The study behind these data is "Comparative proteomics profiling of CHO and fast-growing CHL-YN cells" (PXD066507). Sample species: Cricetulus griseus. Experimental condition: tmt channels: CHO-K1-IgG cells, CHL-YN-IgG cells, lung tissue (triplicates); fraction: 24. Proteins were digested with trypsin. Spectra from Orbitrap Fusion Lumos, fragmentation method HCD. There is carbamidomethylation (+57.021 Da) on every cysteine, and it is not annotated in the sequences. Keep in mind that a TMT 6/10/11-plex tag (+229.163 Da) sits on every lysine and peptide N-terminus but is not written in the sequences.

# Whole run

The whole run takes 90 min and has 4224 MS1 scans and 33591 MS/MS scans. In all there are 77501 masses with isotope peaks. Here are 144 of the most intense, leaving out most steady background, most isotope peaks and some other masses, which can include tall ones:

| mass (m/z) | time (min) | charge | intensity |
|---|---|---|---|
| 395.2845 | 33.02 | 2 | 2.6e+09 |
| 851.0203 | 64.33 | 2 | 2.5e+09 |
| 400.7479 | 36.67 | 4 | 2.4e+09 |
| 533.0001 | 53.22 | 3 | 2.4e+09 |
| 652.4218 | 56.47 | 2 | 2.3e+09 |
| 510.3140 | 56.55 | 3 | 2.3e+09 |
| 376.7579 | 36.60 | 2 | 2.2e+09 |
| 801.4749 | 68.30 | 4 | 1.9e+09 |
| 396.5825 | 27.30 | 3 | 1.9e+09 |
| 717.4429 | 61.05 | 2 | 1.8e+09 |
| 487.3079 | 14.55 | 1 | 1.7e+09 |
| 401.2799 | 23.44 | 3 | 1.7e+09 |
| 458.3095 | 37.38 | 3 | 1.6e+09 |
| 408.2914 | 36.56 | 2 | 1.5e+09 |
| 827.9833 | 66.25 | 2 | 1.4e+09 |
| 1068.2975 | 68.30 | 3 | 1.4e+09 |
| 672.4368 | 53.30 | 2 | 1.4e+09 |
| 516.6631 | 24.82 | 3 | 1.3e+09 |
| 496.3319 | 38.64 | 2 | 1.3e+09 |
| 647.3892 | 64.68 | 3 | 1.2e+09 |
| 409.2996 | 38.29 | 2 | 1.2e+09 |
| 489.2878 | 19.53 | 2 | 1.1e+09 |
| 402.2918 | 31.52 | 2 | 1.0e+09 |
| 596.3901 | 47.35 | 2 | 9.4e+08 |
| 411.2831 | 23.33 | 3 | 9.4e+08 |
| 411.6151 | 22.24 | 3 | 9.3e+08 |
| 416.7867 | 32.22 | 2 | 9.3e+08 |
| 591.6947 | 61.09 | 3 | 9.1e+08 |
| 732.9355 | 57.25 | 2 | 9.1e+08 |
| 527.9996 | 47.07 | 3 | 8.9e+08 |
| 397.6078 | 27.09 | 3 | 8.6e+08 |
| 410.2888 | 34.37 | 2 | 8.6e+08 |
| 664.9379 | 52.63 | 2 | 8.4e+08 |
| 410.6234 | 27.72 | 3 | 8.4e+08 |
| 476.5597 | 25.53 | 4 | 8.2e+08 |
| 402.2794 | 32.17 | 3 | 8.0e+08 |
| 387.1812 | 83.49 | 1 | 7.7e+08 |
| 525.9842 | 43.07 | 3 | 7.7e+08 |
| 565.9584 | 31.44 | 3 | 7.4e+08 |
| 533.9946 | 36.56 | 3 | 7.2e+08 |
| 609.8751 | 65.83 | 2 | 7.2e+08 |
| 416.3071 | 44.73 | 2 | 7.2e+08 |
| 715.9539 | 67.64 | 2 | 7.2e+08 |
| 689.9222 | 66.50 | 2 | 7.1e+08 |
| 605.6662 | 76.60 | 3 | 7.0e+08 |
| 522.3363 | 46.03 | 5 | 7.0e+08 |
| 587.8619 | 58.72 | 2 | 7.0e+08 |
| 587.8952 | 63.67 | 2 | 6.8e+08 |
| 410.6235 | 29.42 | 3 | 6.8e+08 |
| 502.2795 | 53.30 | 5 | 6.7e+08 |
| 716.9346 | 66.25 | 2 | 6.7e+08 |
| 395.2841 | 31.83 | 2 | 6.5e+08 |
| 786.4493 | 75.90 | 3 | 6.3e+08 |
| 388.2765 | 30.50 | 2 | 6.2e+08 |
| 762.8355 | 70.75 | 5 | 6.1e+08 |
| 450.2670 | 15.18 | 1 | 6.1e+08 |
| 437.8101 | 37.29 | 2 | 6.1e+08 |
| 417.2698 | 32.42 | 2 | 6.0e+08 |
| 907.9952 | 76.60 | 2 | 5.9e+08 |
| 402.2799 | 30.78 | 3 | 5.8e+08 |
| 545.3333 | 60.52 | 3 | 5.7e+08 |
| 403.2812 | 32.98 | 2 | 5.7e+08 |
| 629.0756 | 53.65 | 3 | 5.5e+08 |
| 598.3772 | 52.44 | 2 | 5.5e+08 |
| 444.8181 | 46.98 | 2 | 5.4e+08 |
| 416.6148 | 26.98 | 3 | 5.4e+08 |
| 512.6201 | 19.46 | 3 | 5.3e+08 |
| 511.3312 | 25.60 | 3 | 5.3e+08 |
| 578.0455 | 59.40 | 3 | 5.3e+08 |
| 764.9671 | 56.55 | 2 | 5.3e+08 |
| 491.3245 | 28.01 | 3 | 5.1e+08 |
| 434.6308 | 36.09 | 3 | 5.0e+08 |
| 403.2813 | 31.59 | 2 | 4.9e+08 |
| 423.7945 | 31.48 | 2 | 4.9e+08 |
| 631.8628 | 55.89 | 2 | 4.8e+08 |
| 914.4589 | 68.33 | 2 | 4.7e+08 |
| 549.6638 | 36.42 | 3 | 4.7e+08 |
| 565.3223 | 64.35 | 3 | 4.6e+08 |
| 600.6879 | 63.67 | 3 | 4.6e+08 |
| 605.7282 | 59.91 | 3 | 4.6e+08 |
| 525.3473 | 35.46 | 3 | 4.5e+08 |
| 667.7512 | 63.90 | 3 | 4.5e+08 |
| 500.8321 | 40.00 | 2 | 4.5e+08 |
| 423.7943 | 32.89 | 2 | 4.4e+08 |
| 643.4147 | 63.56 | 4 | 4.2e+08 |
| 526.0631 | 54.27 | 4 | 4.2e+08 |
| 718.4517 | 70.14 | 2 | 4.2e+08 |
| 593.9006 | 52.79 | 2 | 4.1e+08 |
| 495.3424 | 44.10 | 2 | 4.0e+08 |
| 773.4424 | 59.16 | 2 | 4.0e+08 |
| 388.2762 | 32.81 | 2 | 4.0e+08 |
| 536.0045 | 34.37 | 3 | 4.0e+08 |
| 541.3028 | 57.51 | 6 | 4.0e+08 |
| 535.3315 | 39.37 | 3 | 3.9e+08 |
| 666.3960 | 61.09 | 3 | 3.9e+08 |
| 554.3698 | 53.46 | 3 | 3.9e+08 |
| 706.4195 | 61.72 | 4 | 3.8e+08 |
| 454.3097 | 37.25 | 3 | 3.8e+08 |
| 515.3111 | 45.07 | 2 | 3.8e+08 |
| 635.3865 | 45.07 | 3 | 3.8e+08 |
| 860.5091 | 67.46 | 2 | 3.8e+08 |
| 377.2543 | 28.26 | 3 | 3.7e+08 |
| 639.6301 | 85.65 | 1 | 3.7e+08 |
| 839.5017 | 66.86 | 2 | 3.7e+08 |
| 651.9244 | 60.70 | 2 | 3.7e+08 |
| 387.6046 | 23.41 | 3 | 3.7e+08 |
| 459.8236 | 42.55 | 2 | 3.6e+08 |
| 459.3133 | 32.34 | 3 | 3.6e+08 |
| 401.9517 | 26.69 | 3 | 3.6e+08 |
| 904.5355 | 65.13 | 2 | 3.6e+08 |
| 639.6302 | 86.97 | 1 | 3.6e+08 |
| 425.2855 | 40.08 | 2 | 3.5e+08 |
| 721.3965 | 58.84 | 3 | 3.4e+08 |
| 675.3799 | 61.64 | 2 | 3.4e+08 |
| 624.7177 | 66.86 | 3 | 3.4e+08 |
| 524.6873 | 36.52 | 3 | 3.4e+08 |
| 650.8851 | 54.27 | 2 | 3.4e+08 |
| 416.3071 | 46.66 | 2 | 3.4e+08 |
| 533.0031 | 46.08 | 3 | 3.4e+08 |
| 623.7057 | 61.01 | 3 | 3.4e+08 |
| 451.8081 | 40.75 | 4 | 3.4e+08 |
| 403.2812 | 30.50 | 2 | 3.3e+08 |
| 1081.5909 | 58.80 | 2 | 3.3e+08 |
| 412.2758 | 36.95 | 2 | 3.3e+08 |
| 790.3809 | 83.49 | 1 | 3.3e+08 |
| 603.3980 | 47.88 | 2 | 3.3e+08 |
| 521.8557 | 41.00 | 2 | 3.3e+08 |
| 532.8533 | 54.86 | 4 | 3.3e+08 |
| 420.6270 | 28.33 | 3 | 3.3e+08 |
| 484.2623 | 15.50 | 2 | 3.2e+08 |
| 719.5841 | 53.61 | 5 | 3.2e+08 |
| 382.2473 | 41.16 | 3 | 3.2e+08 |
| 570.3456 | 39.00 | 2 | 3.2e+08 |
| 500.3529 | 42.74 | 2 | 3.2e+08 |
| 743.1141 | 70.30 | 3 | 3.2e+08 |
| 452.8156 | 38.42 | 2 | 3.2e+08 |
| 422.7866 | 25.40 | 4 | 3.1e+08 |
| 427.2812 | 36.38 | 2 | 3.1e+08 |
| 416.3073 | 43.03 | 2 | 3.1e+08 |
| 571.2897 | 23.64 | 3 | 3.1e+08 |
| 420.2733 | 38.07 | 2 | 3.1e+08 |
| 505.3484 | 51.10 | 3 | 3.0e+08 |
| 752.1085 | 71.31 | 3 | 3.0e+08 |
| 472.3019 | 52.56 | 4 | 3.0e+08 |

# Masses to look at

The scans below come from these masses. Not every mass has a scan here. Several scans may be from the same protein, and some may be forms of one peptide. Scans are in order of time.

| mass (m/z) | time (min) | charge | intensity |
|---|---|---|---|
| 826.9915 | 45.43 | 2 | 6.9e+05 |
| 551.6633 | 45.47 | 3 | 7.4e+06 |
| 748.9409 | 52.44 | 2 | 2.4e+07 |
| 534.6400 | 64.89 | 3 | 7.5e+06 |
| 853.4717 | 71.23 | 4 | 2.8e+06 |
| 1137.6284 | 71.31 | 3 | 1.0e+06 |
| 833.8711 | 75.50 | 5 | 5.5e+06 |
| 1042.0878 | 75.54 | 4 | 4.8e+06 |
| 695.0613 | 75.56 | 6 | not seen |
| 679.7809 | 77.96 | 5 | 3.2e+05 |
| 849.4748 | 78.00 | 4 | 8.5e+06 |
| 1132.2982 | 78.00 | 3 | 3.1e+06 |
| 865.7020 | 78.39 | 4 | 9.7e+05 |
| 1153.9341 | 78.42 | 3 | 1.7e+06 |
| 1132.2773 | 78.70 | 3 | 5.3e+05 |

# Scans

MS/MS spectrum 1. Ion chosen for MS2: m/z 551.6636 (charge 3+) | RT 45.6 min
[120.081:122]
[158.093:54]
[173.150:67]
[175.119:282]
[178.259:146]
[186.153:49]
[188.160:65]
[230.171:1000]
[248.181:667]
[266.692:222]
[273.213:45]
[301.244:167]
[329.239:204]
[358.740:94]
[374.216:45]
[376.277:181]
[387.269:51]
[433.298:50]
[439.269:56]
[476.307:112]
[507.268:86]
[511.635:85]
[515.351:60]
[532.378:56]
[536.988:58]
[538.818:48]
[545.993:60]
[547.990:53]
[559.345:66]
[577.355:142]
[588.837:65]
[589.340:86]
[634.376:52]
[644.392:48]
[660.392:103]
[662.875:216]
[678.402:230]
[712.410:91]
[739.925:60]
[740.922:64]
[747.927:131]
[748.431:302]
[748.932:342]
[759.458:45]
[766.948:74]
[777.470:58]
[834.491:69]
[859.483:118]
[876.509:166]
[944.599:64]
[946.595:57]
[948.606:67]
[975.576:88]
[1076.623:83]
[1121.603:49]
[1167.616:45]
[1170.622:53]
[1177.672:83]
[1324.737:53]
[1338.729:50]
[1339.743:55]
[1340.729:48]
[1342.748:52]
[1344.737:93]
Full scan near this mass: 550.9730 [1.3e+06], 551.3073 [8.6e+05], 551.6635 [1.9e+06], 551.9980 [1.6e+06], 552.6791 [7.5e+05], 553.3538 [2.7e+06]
Call: VFTTVGSAEKR (very high)
Assignments:
m/z 175.119: y1+
m/z 532.378: y2+
m/z 266.692: y2++
m/z 876.509: y6+
m/z 975.576: y7+
m/z 1076.623: y8+
m/z 538.818: y8++
m/z 1177.672: y9+
m/z 589.340: y9++
m/z 1324.737: y10+
m/z 662.875: y10++
m/z 329.239: b1+
m/z 476.307: b2+
m/z 577.355: b3+
m/z 678.402: b4+
m/z 777.470: b5+
m/z 834.491: b6+
m/z 1121.603: b9+
m/z 158.093: y1-NH3+
m/z 515.351: y2-NH3+
m/z 644.392: y3-NH3+
m/z 859.483: y6-NH3+
m/z 559.345: b3-H2O+
m/z 660.392: b4-H2O+
m/z 759.458: b5-H2O+
m/z 301.244: a1+
m/z 545.993: prec-NH3+++
m/z 120.081: imm F
m/z 230.171: tag ion

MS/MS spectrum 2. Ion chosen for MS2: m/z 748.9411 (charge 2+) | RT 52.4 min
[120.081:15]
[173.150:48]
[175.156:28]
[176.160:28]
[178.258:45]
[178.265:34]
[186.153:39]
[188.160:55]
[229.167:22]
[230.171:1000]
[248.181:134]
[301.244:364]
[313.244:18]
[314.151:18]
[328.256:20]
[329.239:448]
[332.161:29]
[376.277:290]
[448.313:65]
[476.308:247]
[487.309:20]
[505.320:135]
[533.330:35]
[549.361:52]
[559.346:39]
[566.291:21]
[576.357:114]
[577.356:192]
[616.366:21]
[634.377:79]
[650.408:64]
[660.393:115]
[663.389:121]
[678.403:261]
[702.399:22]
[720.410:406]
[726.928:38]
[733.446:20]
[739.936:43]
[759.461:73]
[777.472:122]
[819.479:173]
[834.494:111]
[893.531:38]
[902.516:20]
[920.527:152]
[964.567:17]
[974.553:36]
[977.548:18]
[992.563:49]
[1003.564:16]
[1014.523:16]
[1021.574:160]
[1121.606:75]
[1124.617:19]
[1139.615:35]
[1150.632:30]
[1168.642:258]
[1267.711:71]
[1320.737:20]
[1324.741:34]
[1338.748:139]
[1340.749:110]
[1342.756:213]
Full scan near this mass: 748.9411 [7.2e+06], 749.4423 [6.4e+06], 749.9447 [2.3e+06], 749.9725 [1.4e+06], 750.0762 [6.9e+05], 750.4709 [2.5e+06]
Relative to scan 1, the neutral mass is about 156.10 Da lighter. The peaks in common include scan 1's b1+, b2+, b3+, b4+, b5+, b6+ and b9+. Moved by the same mass: that scan's y2+ to 376.277 (y1+ here), y6+ to 720.410 (y5+ here), y7+ to 819.479 (y6+ here), y8+ to 920.527 (y7+ here), y9+ to 1021.574 (y8+ here).
Call: VFTTVGSAEK (very high)
Assignments:
m/z 376.277: y1+
m/z 505.320: y2+
m/z 576.357: y3+
m/z 663.389: y4+
m/z 720.410: y5+
m/z 819.479: y6+
m/z 920.527: y7+
m/z 1021.574: y8+
m/z 1168.642: y9+
m/z 329.239: b1+
m/z 476.308: b2+
m/z 577.356: b3+
m/z 678.403: b4+
m/z 777.472: b5+
m/z 834.494: b6+
m/z 992.563: b8+
m/z 1121.606: b9+
m/z 487.309: y2-H2O+
m/z 702.399: y5-H2O+
m/z 902.516: y7-H2O+
m/z 1003.564: y8-H2O+
m/z 1150.632: y9-H2O+
m/z 559.346: b3-H2O+
m/z 660.393: b4-H2O+
m/z 759.461: b5-H2O+
m/z 974.553: b8-H2O+
m/z 301.244: a1+
m/z 448.313: a2+
m/z 549.361: a3+
m/z 650.408: a4+
m/z 964.567: a8+
m/z 739.936: prec-H2O++
m/z 120.081: imm F
m/z 230.171: tag ion

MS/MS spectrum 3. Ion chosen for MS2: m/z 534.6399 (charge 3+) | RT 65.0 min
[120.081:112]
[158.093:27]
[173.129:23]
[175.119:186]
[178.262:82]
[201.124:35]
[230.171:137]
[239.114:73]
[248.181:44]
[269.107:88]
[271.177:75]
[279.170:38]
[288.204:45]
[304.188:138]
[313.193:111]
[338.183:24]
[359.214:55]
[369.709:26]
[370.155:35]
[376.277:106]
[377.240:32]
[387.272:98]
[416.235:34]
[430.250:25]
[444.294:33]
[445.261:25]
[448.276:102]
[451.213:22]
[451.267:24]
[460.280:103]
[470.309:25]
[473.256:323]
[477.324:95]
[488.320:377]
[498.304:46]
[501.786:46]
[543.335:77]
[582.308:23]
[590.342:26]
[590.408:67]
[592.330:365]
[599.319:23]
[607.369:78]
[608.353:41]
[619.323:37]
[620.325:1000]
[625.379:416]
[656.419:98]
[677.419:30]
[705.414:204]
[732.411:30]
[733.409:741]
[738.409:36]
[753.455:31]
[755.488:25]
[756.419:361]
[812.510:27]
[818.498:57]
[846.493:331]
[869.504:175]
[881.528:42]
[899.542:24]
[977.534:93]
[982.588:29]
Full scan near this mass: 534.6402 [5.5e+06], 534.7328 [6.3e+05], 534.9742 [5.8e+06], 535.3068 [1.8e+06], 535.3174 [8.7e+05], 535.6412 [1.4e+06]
Call: EGGFLLMHTVLR (very high)
Assignments:
m/z 175.119: y1+
m/z 288.204: y2+
m/z 387.272: y3+
m/z 488.320: y4+
m/z 625.379: y5+
m/z 313.193: y5++
m/z 756.419: y6+
m/z 869.504: y7+
m/z 982.588: y8+
m/z 359.214: b1+
m/z 416.235: b2+
m/z 473.256: b3+
m/z 620.325: b4+
m/z 733.409: b5+
m/z 846.493: b6+
m/z 977.534: b7+
m/z 158.093: y1-NH3+
m/z 271.177: y2-NH3+
m/z 470.309: y4-H2O+
m/z 607.369: y5-H2O+
m/z 608.353: y5-NH3+
m/z 304.188: y5-H2O++
m/z 738.409: y6-H2O+
m/z 369.709: y6-H2O++
m/z 599.319: b9-H2O++
m/z 445.261: a3+
m/z 592.330: a4+
m/z 705.414: a5+
m/z 818.498: a6+
m/z 173.129: int TV-CO
m/z 201.124: int TV
m/z 239.114: int HT
m/z 269.107: int MH
m/z 338.183: int HTV
m/z 370.155: int MHT
m/z 451.267: int HTVL
m/z 120.081: imm F
m/z 230.171: tag ion

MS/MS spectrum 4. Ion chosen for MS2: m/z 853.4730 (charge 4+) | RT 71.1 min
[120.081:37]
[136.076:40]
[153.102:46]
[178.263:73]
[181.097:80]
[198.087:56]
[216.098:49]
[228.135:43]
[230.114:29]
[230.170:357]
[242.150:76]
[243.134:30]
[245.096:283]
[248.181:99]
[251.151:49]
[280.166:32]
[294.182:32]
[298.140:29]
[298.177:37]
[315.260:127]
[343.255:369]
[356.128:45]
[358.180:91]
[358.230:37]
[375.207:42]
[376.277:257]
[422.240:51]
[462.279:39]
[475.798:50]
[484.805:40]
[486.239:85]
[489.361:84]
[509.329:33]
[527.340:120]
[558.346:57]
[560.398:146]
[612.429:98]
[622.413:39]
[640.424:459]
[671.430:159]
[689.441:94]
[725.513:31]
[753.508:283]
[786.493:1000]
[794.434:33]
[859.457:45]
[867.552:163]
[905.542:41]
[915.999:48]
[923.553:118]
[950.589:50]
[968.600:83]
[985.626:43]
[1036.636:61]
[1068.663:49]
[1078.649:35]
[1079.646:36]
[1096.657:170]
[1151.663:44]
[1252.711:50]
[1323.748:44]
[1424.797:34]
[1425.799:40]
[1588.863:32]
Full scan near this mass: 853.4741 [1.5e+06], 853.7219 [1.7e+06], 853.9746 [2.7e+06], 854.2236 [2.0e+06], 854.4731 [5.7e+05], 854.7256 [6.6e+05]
Call: IPSLLNTQPM(+15.99)LQLEYTATDLHPEALK (very high)
Assignments:
m/z 376.277: y1+
m/z 489.361: y2+
m/z 560.398: y3+
m/z 689.441: y4+
m/z 786.493: y5+
m/z 923.553: y6+
m/z 462.279: y6++
m/z 1036.636: y7+
m/z 1151.663: y8+
m/z 1252.711: y9+
m/z 1323.748: y10+
m/z 1424.797: y11+
m/z 794.434: y12++
m/z 343.255: b1+
m/z 527.340: b3+
m/z 640.424: b4+
m/z 753.508: b5+
m/z 867.552: b6+
m/z 968.600: b7+
m/z 1096.657: b8+
m/z 671.430: y4-H2O+
m/z 905.542: y6-H2O+
m/z 509.329: b3-H2O+
m/z 622.413: b4-H2O+
m/z 950.589: b7-H2O+
m/z 1078.649: b8-H2O+
m/z 315.260: a1+
m/z 612.429: a4+
m/z 725.513: a5+
m/z 1068.663: a8+
m/z 198.087: int NT-H2O
m/z 216.098: int NT
m/z 228.135: int LN
m/z 230.114: int TQ
m/z 242.150: int LQ
m/z 243.134: int LE
m/z 245.096: int PM(+15.99)
m/z 251.151: int LH
m/z 280.166: int PSL-H2O
m/z 298.140: int PEA
m/z 298.177: int PSL
m/z 358.180: int PM(+15.99)L
m/z 486.239: int QPM(+15.99)L
m/z 136.076: imm Y
m/z 230.170: tag ion
m/z 1079.646: b8-H2O+ iso1
m/z 1425.799: y11+ iso1

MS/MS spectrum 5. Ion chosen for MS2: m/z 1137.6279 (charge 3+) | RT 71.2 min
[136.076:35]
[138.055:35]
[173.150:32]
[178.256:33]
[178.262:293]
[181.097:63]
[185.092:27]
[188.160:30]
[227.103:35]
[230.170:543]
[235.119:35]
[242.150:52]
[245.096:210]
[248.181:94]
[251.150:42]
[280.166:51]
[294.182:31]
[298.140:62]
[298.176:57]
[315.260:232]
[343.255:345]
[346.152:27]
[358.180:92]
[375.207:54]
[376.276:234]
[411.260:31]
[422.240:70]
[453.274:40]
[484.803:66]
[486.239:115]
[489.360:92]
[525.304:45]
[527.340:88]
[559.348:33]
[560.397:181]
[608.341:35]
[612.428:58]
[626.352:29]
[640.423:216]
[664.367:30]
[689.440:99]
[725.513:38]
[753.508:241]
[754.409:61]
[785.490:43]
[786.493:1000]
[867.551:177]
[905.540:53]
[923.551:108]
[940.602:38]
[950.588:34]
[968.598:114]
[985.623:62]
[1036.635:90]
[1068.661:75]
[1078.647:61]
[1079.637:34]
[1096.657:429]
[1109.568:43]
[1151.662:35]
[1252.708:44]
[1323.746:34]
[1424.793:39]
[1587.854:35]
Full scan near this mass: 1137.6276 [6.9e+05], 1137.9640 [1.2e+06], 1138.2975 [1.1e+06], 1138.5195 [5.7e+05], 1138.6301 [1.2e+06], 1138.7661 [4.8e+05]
Same neutral mass as scan 4, at another charge and at about the same time. Recurring here: scan 4's y4+, y5+, y6+, y7+, y8+, y9+, y10+ and y11+.
Call: IPSLLNTQPM(+15.99)LQLEYTATDLHPEALK (very high)
Assignments:
m/z 376.276: y1+
m/z 489.360: y2+
m/z 560.397: y3+
m/z 689.440: y4+
m/z 786.493: y5+
m/z 923.551: y6+
m/z 1036.635: y7+
m/z 1151.662: y8+
m/z 1252.708: y9+
m/z 1323.746: y10+
m/z 1424.793: y11+
m/z 1587.854: y12+
m/z 343.255: b1+
m/z 527.340: b3+
m/z 640.423: b4+
m/z 753.508: b5+
m/z 867.551: b6+
m/z 968.598: b7+
m/z 1096.657: b8+
m/z 905.540: y6-H2O+
m/z 453.274: y6-H2O++
m/z 950.588: b7-H2O+
m/z 1078.647: b8-H2O+
m/z 1079.637: b8-NH3+
m/z 315.260: a1+
m/z 612.428: a4+
m/z 725.513: a5+
m/z 940.602: a7+
m/z 1068.661: a8+
m/z 185.092: int PS
m/z 227.103: int PE
m/z 235.119: int HP
m/z 242.150: int LQ
m/z 245.096: int PM(+15.99)
m/z 251.150: int LH
m/z 280.166: int PSL-H2O
m/z 298.140: int PEA
m/z 298.176: int PSL
m/z 358.180: int PM(+15.99)L
m/z 411.260: int PSLL
m/z 486.239: int QPM(+15.99)L
m/z 525.304: int PSLLN
m/z 626.352: int PSLLNT
m/z 136.076: imm Y
m/z 230.170: tag ion

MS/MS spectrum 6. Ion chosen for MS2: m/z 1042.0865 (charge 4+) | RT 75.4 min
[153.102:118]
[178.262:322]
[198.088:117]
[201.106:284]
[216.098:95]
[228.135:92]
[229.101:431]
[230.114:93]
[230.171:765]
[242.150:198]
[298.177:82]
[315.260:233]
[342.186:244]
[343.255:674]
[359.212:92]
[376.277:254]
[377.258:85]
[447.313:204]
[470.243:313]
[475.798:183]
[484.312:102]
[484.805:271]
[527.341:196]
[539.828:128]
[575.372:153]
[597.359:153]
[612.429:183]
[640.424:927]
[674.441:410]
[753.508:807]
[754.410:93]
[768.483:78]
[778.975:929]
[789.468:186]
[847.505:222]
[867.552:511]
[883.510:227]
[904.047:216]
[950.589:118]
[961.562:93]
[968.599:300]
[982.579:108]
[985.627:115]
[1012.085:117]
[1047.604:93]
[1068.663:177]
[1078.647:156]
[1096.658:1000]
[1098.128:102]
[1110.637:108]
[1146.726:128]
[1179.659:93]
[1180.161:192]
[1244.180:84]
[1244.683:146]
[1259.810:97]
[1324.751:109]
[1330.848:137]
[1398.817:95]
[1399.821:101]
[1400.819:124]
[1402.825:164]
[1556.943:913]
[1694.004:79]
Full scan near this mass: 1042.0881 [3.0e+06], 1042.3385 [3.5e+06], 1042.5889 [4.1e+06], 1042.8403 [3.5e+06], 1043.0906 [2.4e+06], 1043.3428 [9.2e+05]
Against scan 4, this peptide measures about 754.45 Da heavier. Recurring here: that scan's b1+, b3+, b4+, b5+, b6+, b7+, b8+ and y1+.
Call: IPSLLNTQPMLQLEYTATDLHPEALKDVQAK (very high)
Assignments:
m/z 376.277: y1+
m/z 447.313: y2+
m/z 575.372: y3+
m/z 674.441: y4+
m/z 789.468: y5+
m/z 1146.726: y6+
m/z 1259.810: y7+
m/z 1330.848: y8+
m/z 1556.943: y10+
m/z 778.975: y10++
m/z 1694.004: y11+
m/z 847.505: y11++
m/z 904.047: y12++
m/z 961.562: y13++
m/z 1012.085: y14++
m/z 1047.604: y15++
m/z 1098.128: y16++
m/z 1179.659: y17++
m/z 1244.180: y18++
m/z 343.255: b1+
m/z 527.341: b3+
m/z 640.424: b4+
m/z 753.508: b5+
m/z 867.552: b6+
m/z 968.599: b7+
m/z 1096.658: b8+
m/z 1324.751: b10+
m/z 950.589: b7-H2O+
m/z 1078.647: b8-H2O+
m/z 315.260: a1+
m/z 612.429: a4+
m/z 1068.663: a8+
m/z 198.088: int NT-H2O
m/z 201.106: int PM-CO
m/z 216.098: int NT
m/z 228.135: int LN
m/z 229.101: int PM
m/z 230.114: int TQ
m/z 242.150: int LQ
m/z 298.177: int PSL
m/z 342.186: int PML
m/z 470.243: int QPML
m/z 768.483: int PEALK
m/z 883.510: int PEALKD
m/z 230.171: tag ion
m/z 1180.161: y17++ iso1
m/z 1244.683: y18++ iso1

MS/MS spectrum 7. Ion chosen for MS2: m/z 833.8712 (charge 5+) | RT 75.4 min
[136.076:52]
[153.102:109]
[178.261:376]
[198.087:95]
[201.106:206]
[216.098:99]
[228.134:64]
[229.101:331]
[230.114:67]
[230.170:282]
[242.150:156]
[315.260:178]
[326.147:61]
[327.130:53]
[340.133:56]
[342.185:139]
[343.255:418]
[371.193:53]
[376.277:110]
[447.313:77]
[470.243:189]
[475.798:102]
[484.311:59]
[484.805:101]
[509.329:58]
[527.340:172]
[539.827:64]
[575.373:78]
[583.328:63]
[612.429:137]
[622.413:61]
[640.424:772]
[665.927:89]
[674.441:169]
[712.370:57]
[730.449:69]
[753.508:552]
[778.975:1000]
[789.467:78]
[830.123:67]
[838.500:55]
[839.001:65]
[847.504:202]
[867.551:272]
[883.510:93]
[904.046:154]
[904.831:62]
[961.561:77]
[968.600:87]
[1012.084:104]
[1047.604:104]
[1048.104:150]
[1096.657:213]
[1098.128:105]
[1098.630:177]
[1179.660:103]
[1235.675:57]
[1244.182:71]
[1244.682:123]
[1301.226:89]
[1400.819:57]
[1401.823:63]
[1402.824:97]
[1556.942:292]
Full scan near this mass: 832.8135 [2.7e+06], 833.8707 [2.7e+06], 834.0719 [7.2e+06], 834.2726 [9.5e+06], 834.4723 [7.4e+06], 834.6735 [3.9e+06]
Same neutral mass as scan 6, in a different charge state and at about the same time. The peaks in common include that scan's y11++, y12++, y13++, y14++, y15++, y16++, y17++ and y18++.
Call: IPSLLNTQPMLQLEYTATDLHPEALKDVQAK (very high)
Assignments:
m/z 376.277: y1+
m/z 447.313: y2+
m/z 575.373: y3+
m/z 674.441: y4+
m/z 789.467: y5+
m/z 665.927: y8++
m/z 730.449: y9++
m/z 1556.942: y10+
m/z 778.975: y10++
m/z 847.504: y11++
m/z 904.046: y12++
m/z 961.561: y13++
m/z 1012.084: y14++
m/z 1047.604: y15++
m/z 1098.128: y16++
m/z 1179.660: y17++
m/z 1244.182: y18++
m/z 343.255: b1+
m/z 527.340: b3+
m/z 640.424: b4+
m/z 753.508: b5+
m/z 867.551: b6+
m/z 968.600: b7+
m/z 1096.657: b8+
m/z 838.500: y11-H2O++
m/z 1235.675: y18-NH3++
m/z 509.329: b3-H2O+
m/z 622.413: b4-H2O+
m/z 315.260: a1+
m/z 612.429: a4+
m/z 198.087: int NT-H2O
m/z 201.106: int PM-CO
m/z 216.098: int NT
m/z 228.134: int LN
m/z 229.101: int PM
m/z 230.114: int TQ
m/z 242.150: int LQ
m/z 342.185: int PML
m/z 371.193: int QLE
m/z 470.243: int QPML
m/z 583.328: int PMLQL
m/z 712.370: int PMLQLE
m/z 883.510: int PEALKD
m/z 136.076: imm Y
m/z 230.170: tag ion
m/z 839.001: y11-H2O++ iso1
m/z 1048.104: y15++ iso1
m/z 1098.630: y16++ iso1
m/z 1244.682: y18++ iso1

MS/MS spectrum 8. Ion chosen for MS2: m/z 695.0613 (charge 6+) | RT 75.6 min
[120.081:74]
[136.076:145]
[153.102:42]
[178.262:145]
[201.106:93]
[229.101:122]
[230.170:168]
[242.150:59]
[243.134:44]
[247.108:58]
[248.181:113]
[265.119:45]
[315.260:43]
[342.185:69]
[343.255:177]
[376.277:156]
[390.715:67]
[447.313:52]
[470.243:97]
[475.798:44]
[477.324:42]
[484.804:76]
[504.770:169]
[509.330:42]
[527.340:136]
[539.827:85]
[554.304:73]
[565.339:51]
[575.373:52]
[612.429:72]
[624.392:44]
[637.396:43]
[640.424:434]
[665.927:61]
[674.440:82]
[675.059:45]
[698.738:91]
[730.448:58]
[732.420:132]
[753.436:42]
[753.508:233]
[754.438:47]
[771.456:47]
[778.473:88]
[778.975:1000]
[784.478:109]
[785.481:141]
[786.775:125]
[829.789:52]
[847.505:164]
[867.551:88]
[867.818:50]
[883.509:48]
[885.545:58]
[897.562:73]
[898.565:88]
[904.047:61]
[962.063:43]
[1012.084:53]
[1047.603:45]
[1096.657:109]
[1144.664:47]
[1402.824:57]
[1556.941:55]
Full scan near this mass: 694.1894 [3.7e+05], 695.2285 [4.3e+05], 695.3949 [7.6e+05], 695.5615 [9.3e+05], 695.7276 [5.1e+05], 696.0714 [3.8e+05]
Same neutral mass as scan 7, in a different charge state and at about the same time. Recurring here: that scan's y8++, y9++, y10+, y10++, y11++, y12++, y14++ and y15++.
Call: IPSLLNTQPMLQLEYTATDLHPEALKDVQAK (very high)
Assignments:
m/z 376.277: y1+
m/z 447.313: y2+
m/z 575.373: y3+
m/z 674.440: y4+
m/z 665.927: y8++
m/z 730.448: y9++
m/z 1556.941: y10+
m/z 778.975: y10++
m/z 847.505: y11++
m/z 565.339: y11+++
m/z 904.047: y12++
m/z 1012.084: y14++
m/z 675.059: y14+++
m/z 1047.603: y15++
m/z 698.738: y15+++
m/z 732.420: y16+++
m/z 786.775: y17+++
m/z 829.789: y18+++
m/z 343.255: b1+
m/z 527.340: b3+
m/z 640.424: b4+
m/z 753.508: b5+
m/z 867.551: b6+
m/z 1096.657: b8+
m/z 771.456: y5-H2O+
m/z 509.330: b3-H2O+
m/z 315.260: a1+
m/z 612.429: a4+
m/z 201.106: int PM-CO
m/z 229.101: int PM
m/z 242.150: int LQ
m/z 243.134: int LE
m/z 247.108: int YT-H2O
m/z 265.119: int YT
m/z 342.185: int PML
m/z 470.243: int QPML
m/z 883.509: int PEALKD
m/z 136.076: imm Y
m/z 230.170: tag ion

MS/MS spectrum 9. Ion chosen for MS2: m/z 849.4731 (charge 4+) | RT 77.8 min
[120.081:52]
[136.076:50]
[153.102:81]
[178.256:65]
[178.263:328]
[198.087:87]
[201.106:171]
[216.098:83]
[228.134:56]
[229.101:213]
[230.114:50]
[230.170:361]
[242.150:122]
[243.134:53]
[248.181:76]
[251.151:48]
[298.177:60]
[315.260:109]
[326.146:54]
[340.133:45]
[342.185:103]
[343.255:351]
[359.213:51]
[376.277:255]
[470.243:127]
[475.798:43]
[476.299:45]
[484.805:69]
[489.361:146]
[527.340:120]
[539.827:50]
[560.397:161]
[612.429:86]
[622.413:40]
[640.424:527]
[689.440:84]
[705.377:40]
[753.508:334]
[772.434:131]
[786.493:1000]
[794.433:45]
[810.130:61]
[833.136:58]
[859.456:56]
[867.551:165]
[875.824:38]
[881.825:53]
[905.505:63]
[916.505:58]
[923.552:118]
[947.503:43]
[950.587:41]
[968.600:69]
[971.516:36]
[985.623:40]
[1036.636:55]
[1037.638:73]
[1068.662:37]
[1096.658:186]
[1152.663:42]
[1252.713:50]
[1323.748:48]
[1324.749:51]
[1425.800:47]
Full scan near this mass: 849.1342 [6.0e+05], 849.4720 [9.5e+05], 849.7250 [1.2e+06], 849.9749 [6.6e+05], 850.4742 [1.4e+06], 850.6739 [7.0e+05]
Relative to scan 5, the neutral mass is about 16.00 Da lighter. Recurring here: scan 5's y2+, y3+, y4+, y5+, y6+, y7+, y9+ and y10+.
Call: IPSLLNTQPMLQLEYTATDLHPEALK (very high)
Assignments:
m/z 376.277: y1+
m/z 489.361: y2+
m/z 560.397: y3+
m/z 689.440: y4+
m/z 786.493: y5+
m/z 923.552: y6+
m/z 1036.636: y7+
m/z 1252.713: y9+
m/z 1323.748: y10+
m/z 794.433: y12++
m/z 343.255: b1+
m/z 527.340: b3+
m/z 640.424: b4+
m/z 753.508: b5+
m/z 867.551: b6+
m/z 968.600: b7+
m/z 1096.658: b8+
m/z 1324.749: b10+
m/z 622.413: b4-H2O+
m/z 950.587: b7-H2O+
m/z 315.260: a1+
m/z 612.429: a4+
m/z 1068.662: a8+
m/z 198.087: int NT-H2O
m/z 201.106: int PM-CO
m/z 216.098: int NT
m/z 228.134: int LN
m/z 229.101: int PM
m/z 230.114: int TQ
m/z 242.150: int LQ
m/z 243.134: int LE
m/z 251.151: int LH
m/z 298.177: int PSL
m/z 342.185: int PML
m/z 470.243: int QPML
m/z 136.076: imm Y
m/z 230.170: tag ion

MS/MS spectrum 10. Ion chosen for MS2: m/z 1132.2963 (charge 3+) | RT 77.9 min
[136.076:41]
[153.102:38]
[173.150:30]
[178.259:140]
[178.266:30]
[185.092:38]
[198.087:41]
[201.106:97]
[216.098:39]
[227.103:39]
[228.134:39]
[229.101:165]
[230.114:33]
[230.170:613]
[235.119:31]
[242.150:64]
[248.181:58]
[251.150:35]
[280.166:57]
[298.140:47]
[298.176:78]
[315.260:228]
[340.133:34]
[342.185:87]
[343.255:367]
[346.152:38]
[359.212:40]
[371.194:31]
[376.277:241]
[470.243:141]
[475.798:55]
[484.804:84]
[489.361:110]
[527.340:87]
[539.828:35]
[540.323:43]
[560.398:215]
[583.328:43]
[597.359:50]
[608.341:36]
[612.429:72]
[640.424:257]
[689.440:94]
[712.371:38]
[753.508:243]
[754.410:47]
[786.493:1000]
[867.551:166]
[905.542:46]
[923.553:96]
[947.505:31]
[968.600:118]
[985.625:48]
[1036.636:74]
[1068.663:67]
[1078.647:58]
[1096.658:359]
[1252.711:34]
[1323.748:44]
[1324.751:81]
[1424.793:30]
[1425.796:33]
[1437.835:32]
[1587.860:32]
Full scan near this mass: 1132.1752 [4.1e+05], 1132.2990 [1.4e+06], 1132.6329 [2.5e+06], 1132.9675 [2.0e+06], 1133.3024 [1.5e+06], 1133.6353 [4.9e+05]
Same neutral mass as scan 9, in a different charge state and at about the same time. The peaks in common include that scan's y2+, y3+, y4+, y5+, y6+, y7+, y9+ and y10+.
Call: IPSLLNTQPMLQLEYTATDLHPEALK (very high)
Assignments:
m/z 376.277: y1+
m/z 489.361: y2+
m/z 560.398: y3+
m/z 689.440: y4+
m/z 786.493: y5+
m/z 923.553: y6+
m/z 1036.636: y7+
m/z 1252.711: y9+
m/z 1323.748: y10+
m/z 1424.793: y11+
m/z 1587.860: y12+
m/z 343.255: b1+
m/z 527.340: b3+
m/z 640.424: b4+
m/z 753.508: b5+
m/z 867.551: b6+
m/z 968.600: b7+
m/z 1096.658: b8+
m/z 1324.751: b10+
m/z 1437.835: b11+
m/z 905.542: y6-H2O+
m/z 1078.647: b8-H2O+
m/z 315.260: a1+
m/z 612.429: a4+
m/z 1068.663: a8+
m/z 185.092: int PS
m/z 198.087: int NT-H2O
m/z 201.106: int PM-CO
m/z 216.098: int NT
m/z 227.103: int PE
m/z 228.134: int LN
m/z 229.101: int PM
m/z 230.114: int TQ
m/z 235.119: int HP
m/z 242.150: int LQ
m/z 251.150: int LH
m/z 280.166: int PSL-H2O
m/z 298.140: int PEA
m/z 298.176: int PSL
m/z 342.185: int PML
m/z 371.194: int QLE
m/z 470.243: int QPML
m/z 583.328: int PMLQL
m/z 712.371: int PMLQLE
m/z 136.076: imm Y
m/z 230.170: tag ion
m/z 1425.796: y11+ iso1

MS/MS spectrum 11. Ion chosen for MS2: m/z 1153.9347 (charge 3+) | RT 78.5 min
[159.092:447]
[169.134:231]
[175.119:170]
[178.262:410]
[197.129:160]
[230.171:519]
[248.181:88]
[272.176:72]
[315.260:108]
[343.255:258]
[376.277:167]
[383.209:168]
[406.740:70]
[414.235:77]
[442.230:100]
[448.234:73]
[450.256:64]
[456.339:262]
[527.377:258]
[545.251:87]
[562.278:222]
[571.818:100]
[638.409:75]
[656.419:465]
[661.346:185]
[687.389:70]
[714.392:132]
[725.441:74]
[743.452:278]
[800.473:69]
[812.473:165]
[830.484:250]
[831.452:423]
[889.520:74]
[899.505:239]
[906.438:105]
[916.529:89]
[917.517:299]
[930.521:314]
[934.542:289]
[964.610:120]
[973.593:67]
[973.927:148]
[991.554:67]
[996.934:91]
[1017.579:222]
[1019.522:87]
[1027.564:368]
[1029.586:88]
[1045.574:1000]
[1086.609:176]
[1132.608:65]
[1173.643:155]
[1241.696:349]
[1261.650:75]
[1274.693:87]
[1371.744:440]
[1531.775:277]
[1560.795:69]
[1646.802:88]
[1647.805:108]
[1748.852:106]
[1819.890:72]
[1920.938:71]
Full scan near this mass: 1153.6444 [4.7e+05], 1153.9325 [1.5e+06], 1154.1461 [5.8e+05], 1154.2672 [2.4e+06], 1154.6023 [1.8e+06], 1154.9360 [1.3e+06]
Call: ILAESSSQPVWLTATDCPTSGVVGLVNCLR (very high)
Assignments:
m/z 175.119: y1+
m/z 448.234: y3+
m/z 562.278: y4+
m/z 661.346: y5+
m/z 831.452: y7+
m/z 930.521: y8+
m/z 1029.586: y9+
m/z 1086.609: y10+
m/z 1173.643: y11+
m/z 1274.693: y12+
m/z 1371.744: y13+
m/z 1531.775: y14+
m/z 1646.802: y15+
m/z 343.255: b1+
m/z 456.339: b2+
m/z 527.377: b3+
m/z 656.419: b4+
m/z 743.452: b5+
m/z 830.484: b6+
m/z 917.517: b7+
m/z 1045.574: b8+
m/z 1241.696: b10+
m/z 545.251: y4-NH3+
m/z 638.409: b4-H2O+
m/z 725.441: b5-H2O+
m/z 812.473: b6-H2O+
m/z 899.505: b7-H2O+
m/z 1027.564: b8-H2O+
m/z 315.260: a1+
m/z 889.520: a7+
m/z 1017.579: a8+
m/z 169.134: int PV-CO
m/z 197.129: int PV
m/z 383.209: int PVW
m/z 442.230: int PTSGV
m/z 159.092: imm W
m/z 230.171: tag ion
m/z 1647.805: y15+ iso1

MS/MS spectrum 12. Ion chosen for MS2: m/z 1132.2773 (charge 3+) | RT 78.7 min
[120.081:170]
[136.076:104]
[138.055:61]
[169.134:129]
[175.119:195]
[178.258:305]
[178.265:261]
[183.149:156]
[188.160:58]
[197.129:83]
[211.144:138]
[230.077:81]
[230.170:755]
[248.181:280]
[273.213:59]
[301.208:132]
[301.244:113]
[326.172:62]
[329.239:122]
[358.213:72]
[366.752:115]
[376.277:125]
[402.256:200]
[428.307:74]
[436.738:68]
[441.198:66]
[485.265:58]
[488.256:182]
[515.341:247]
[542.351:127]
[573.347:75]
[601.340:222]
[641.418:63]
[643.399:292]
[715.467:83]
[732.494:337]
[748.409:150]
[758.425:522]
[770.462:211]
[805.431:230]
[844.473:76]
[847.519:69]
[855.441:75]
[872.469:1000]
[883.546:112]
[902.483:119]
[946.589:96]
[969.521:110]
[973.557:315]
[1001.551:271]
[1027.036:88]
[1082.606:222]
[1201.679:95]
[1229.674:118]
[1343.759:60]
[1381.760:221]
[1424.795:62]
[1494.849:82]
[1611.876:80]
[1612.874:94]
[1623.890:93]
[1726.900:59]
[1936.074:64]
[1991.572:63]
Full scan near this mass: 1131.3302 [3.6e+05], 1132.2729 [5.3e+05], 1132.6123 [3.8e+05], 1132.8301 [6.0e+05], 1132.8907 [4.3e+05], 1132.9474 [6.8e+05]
Call: ATLQDNPLFLPVEDTSYQWVDSLKR at M+1 (very high)
Assignments:
m/z 175.119: y1+
m/z 732.494: y4+
m/z 366.752: y4++
m/z 847.519: y5+
m/z 946.589: y6+
m/z 1611.876: y11+
m/z 1726.900: y12+
m/z 301.208: b1+
m/z 402.256: b2+
m/z 515.341: b3+
m/z 643.399: b4+
m/z 758.425: b5+
m/z 872.469: b6+
m/z 969.521: b7+
m/z 1082.606: b8+
m/z 1229.674: b9+
m/z 715.467: y4-NH3+
m/z 855.441: b6-NH3+
m/z 273.213: a1+
m/z 844.473: a6+
m/z 1201.679: a9+
m/z 169.134: int PV-CO
m/z 183.149: int PL-CO
m/z 197.129: int PV
m/z 211.144: int PL
m/z 230.077: int DN
m/z 326.172: int PVE
m/z 358.213: int PLF
m/z 441.198: int PVED
m/z 120.081: imm F
m/z 136.076: imm Y
m/z 230.170: tag ion
m/z 1612.874: y11+ iso1

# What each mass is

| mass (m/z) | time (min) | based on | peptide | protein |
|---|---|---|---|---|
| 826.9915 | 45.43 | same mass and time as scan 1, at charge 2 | VFTTVGSAEKR | Fasn |
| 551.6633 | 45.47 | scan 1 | VFTTVGSAEKR | Fasn |
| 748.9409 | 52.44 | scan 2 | VFTTVGSAEK | Fasn |
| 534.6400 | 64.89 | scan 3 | EGGFLLMHTVLR | Fasn |
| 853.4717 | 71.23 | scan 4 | IPSLLNTQPM(+15.99)LQLEYTATDLHPEALK | Fasn |
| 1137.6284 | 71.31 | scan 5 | IPSLLNTQPM(+15.99)LQLEYTATDLHPEALK | Fasn |
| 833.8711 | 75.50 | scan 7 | IPSLLNTQPMLQLEYTATDLHPEALKDVQAK | Fasn |
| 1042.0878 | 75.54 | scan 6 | IPSLLNTQPMLQLEYTATDLHPEALKDVQAK | Fasn |
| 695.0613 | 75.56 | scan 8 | IPSLLNTQPMLQLEYTATDLHPEALKDVQAK | Fasn |
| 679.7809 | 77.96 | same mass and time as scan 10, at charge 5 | IPSLLNTQPMLQLEYTATDLHPEALK | Fasn |
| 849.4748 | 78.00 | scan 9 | IPSLLNTQPMLQLEYTATDLHPEALK | Fasn |
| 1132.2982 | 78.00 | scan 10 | IPSLLNTQPMLQLEYTATDLHPEALK | Fasn |
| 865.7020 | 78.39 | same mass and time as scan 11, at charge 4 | ILAESSSQPVWLTATDCPTSGVVGLVNCLR | Fasn |
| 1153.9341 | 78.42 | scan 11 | ILAESSSQPVWLTATDCPTSGVVGLVNCLR | Fasn |
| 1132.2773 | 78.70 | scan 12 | ATLQDNPLFLPVEDTSYQWVDSLKR at M+1 | Fasn |

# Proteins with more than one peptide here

- Scans 1, 2, 3, 4, 5, 6, 7, 8, 9, 10, 11 and 12: 7 peptides of Fatty acid synthase (Fasn, G3GXD7). These scans cover residues 1251-1281, 1333-1344, 1399-1453 and 1687-1697 of its 2503 residues.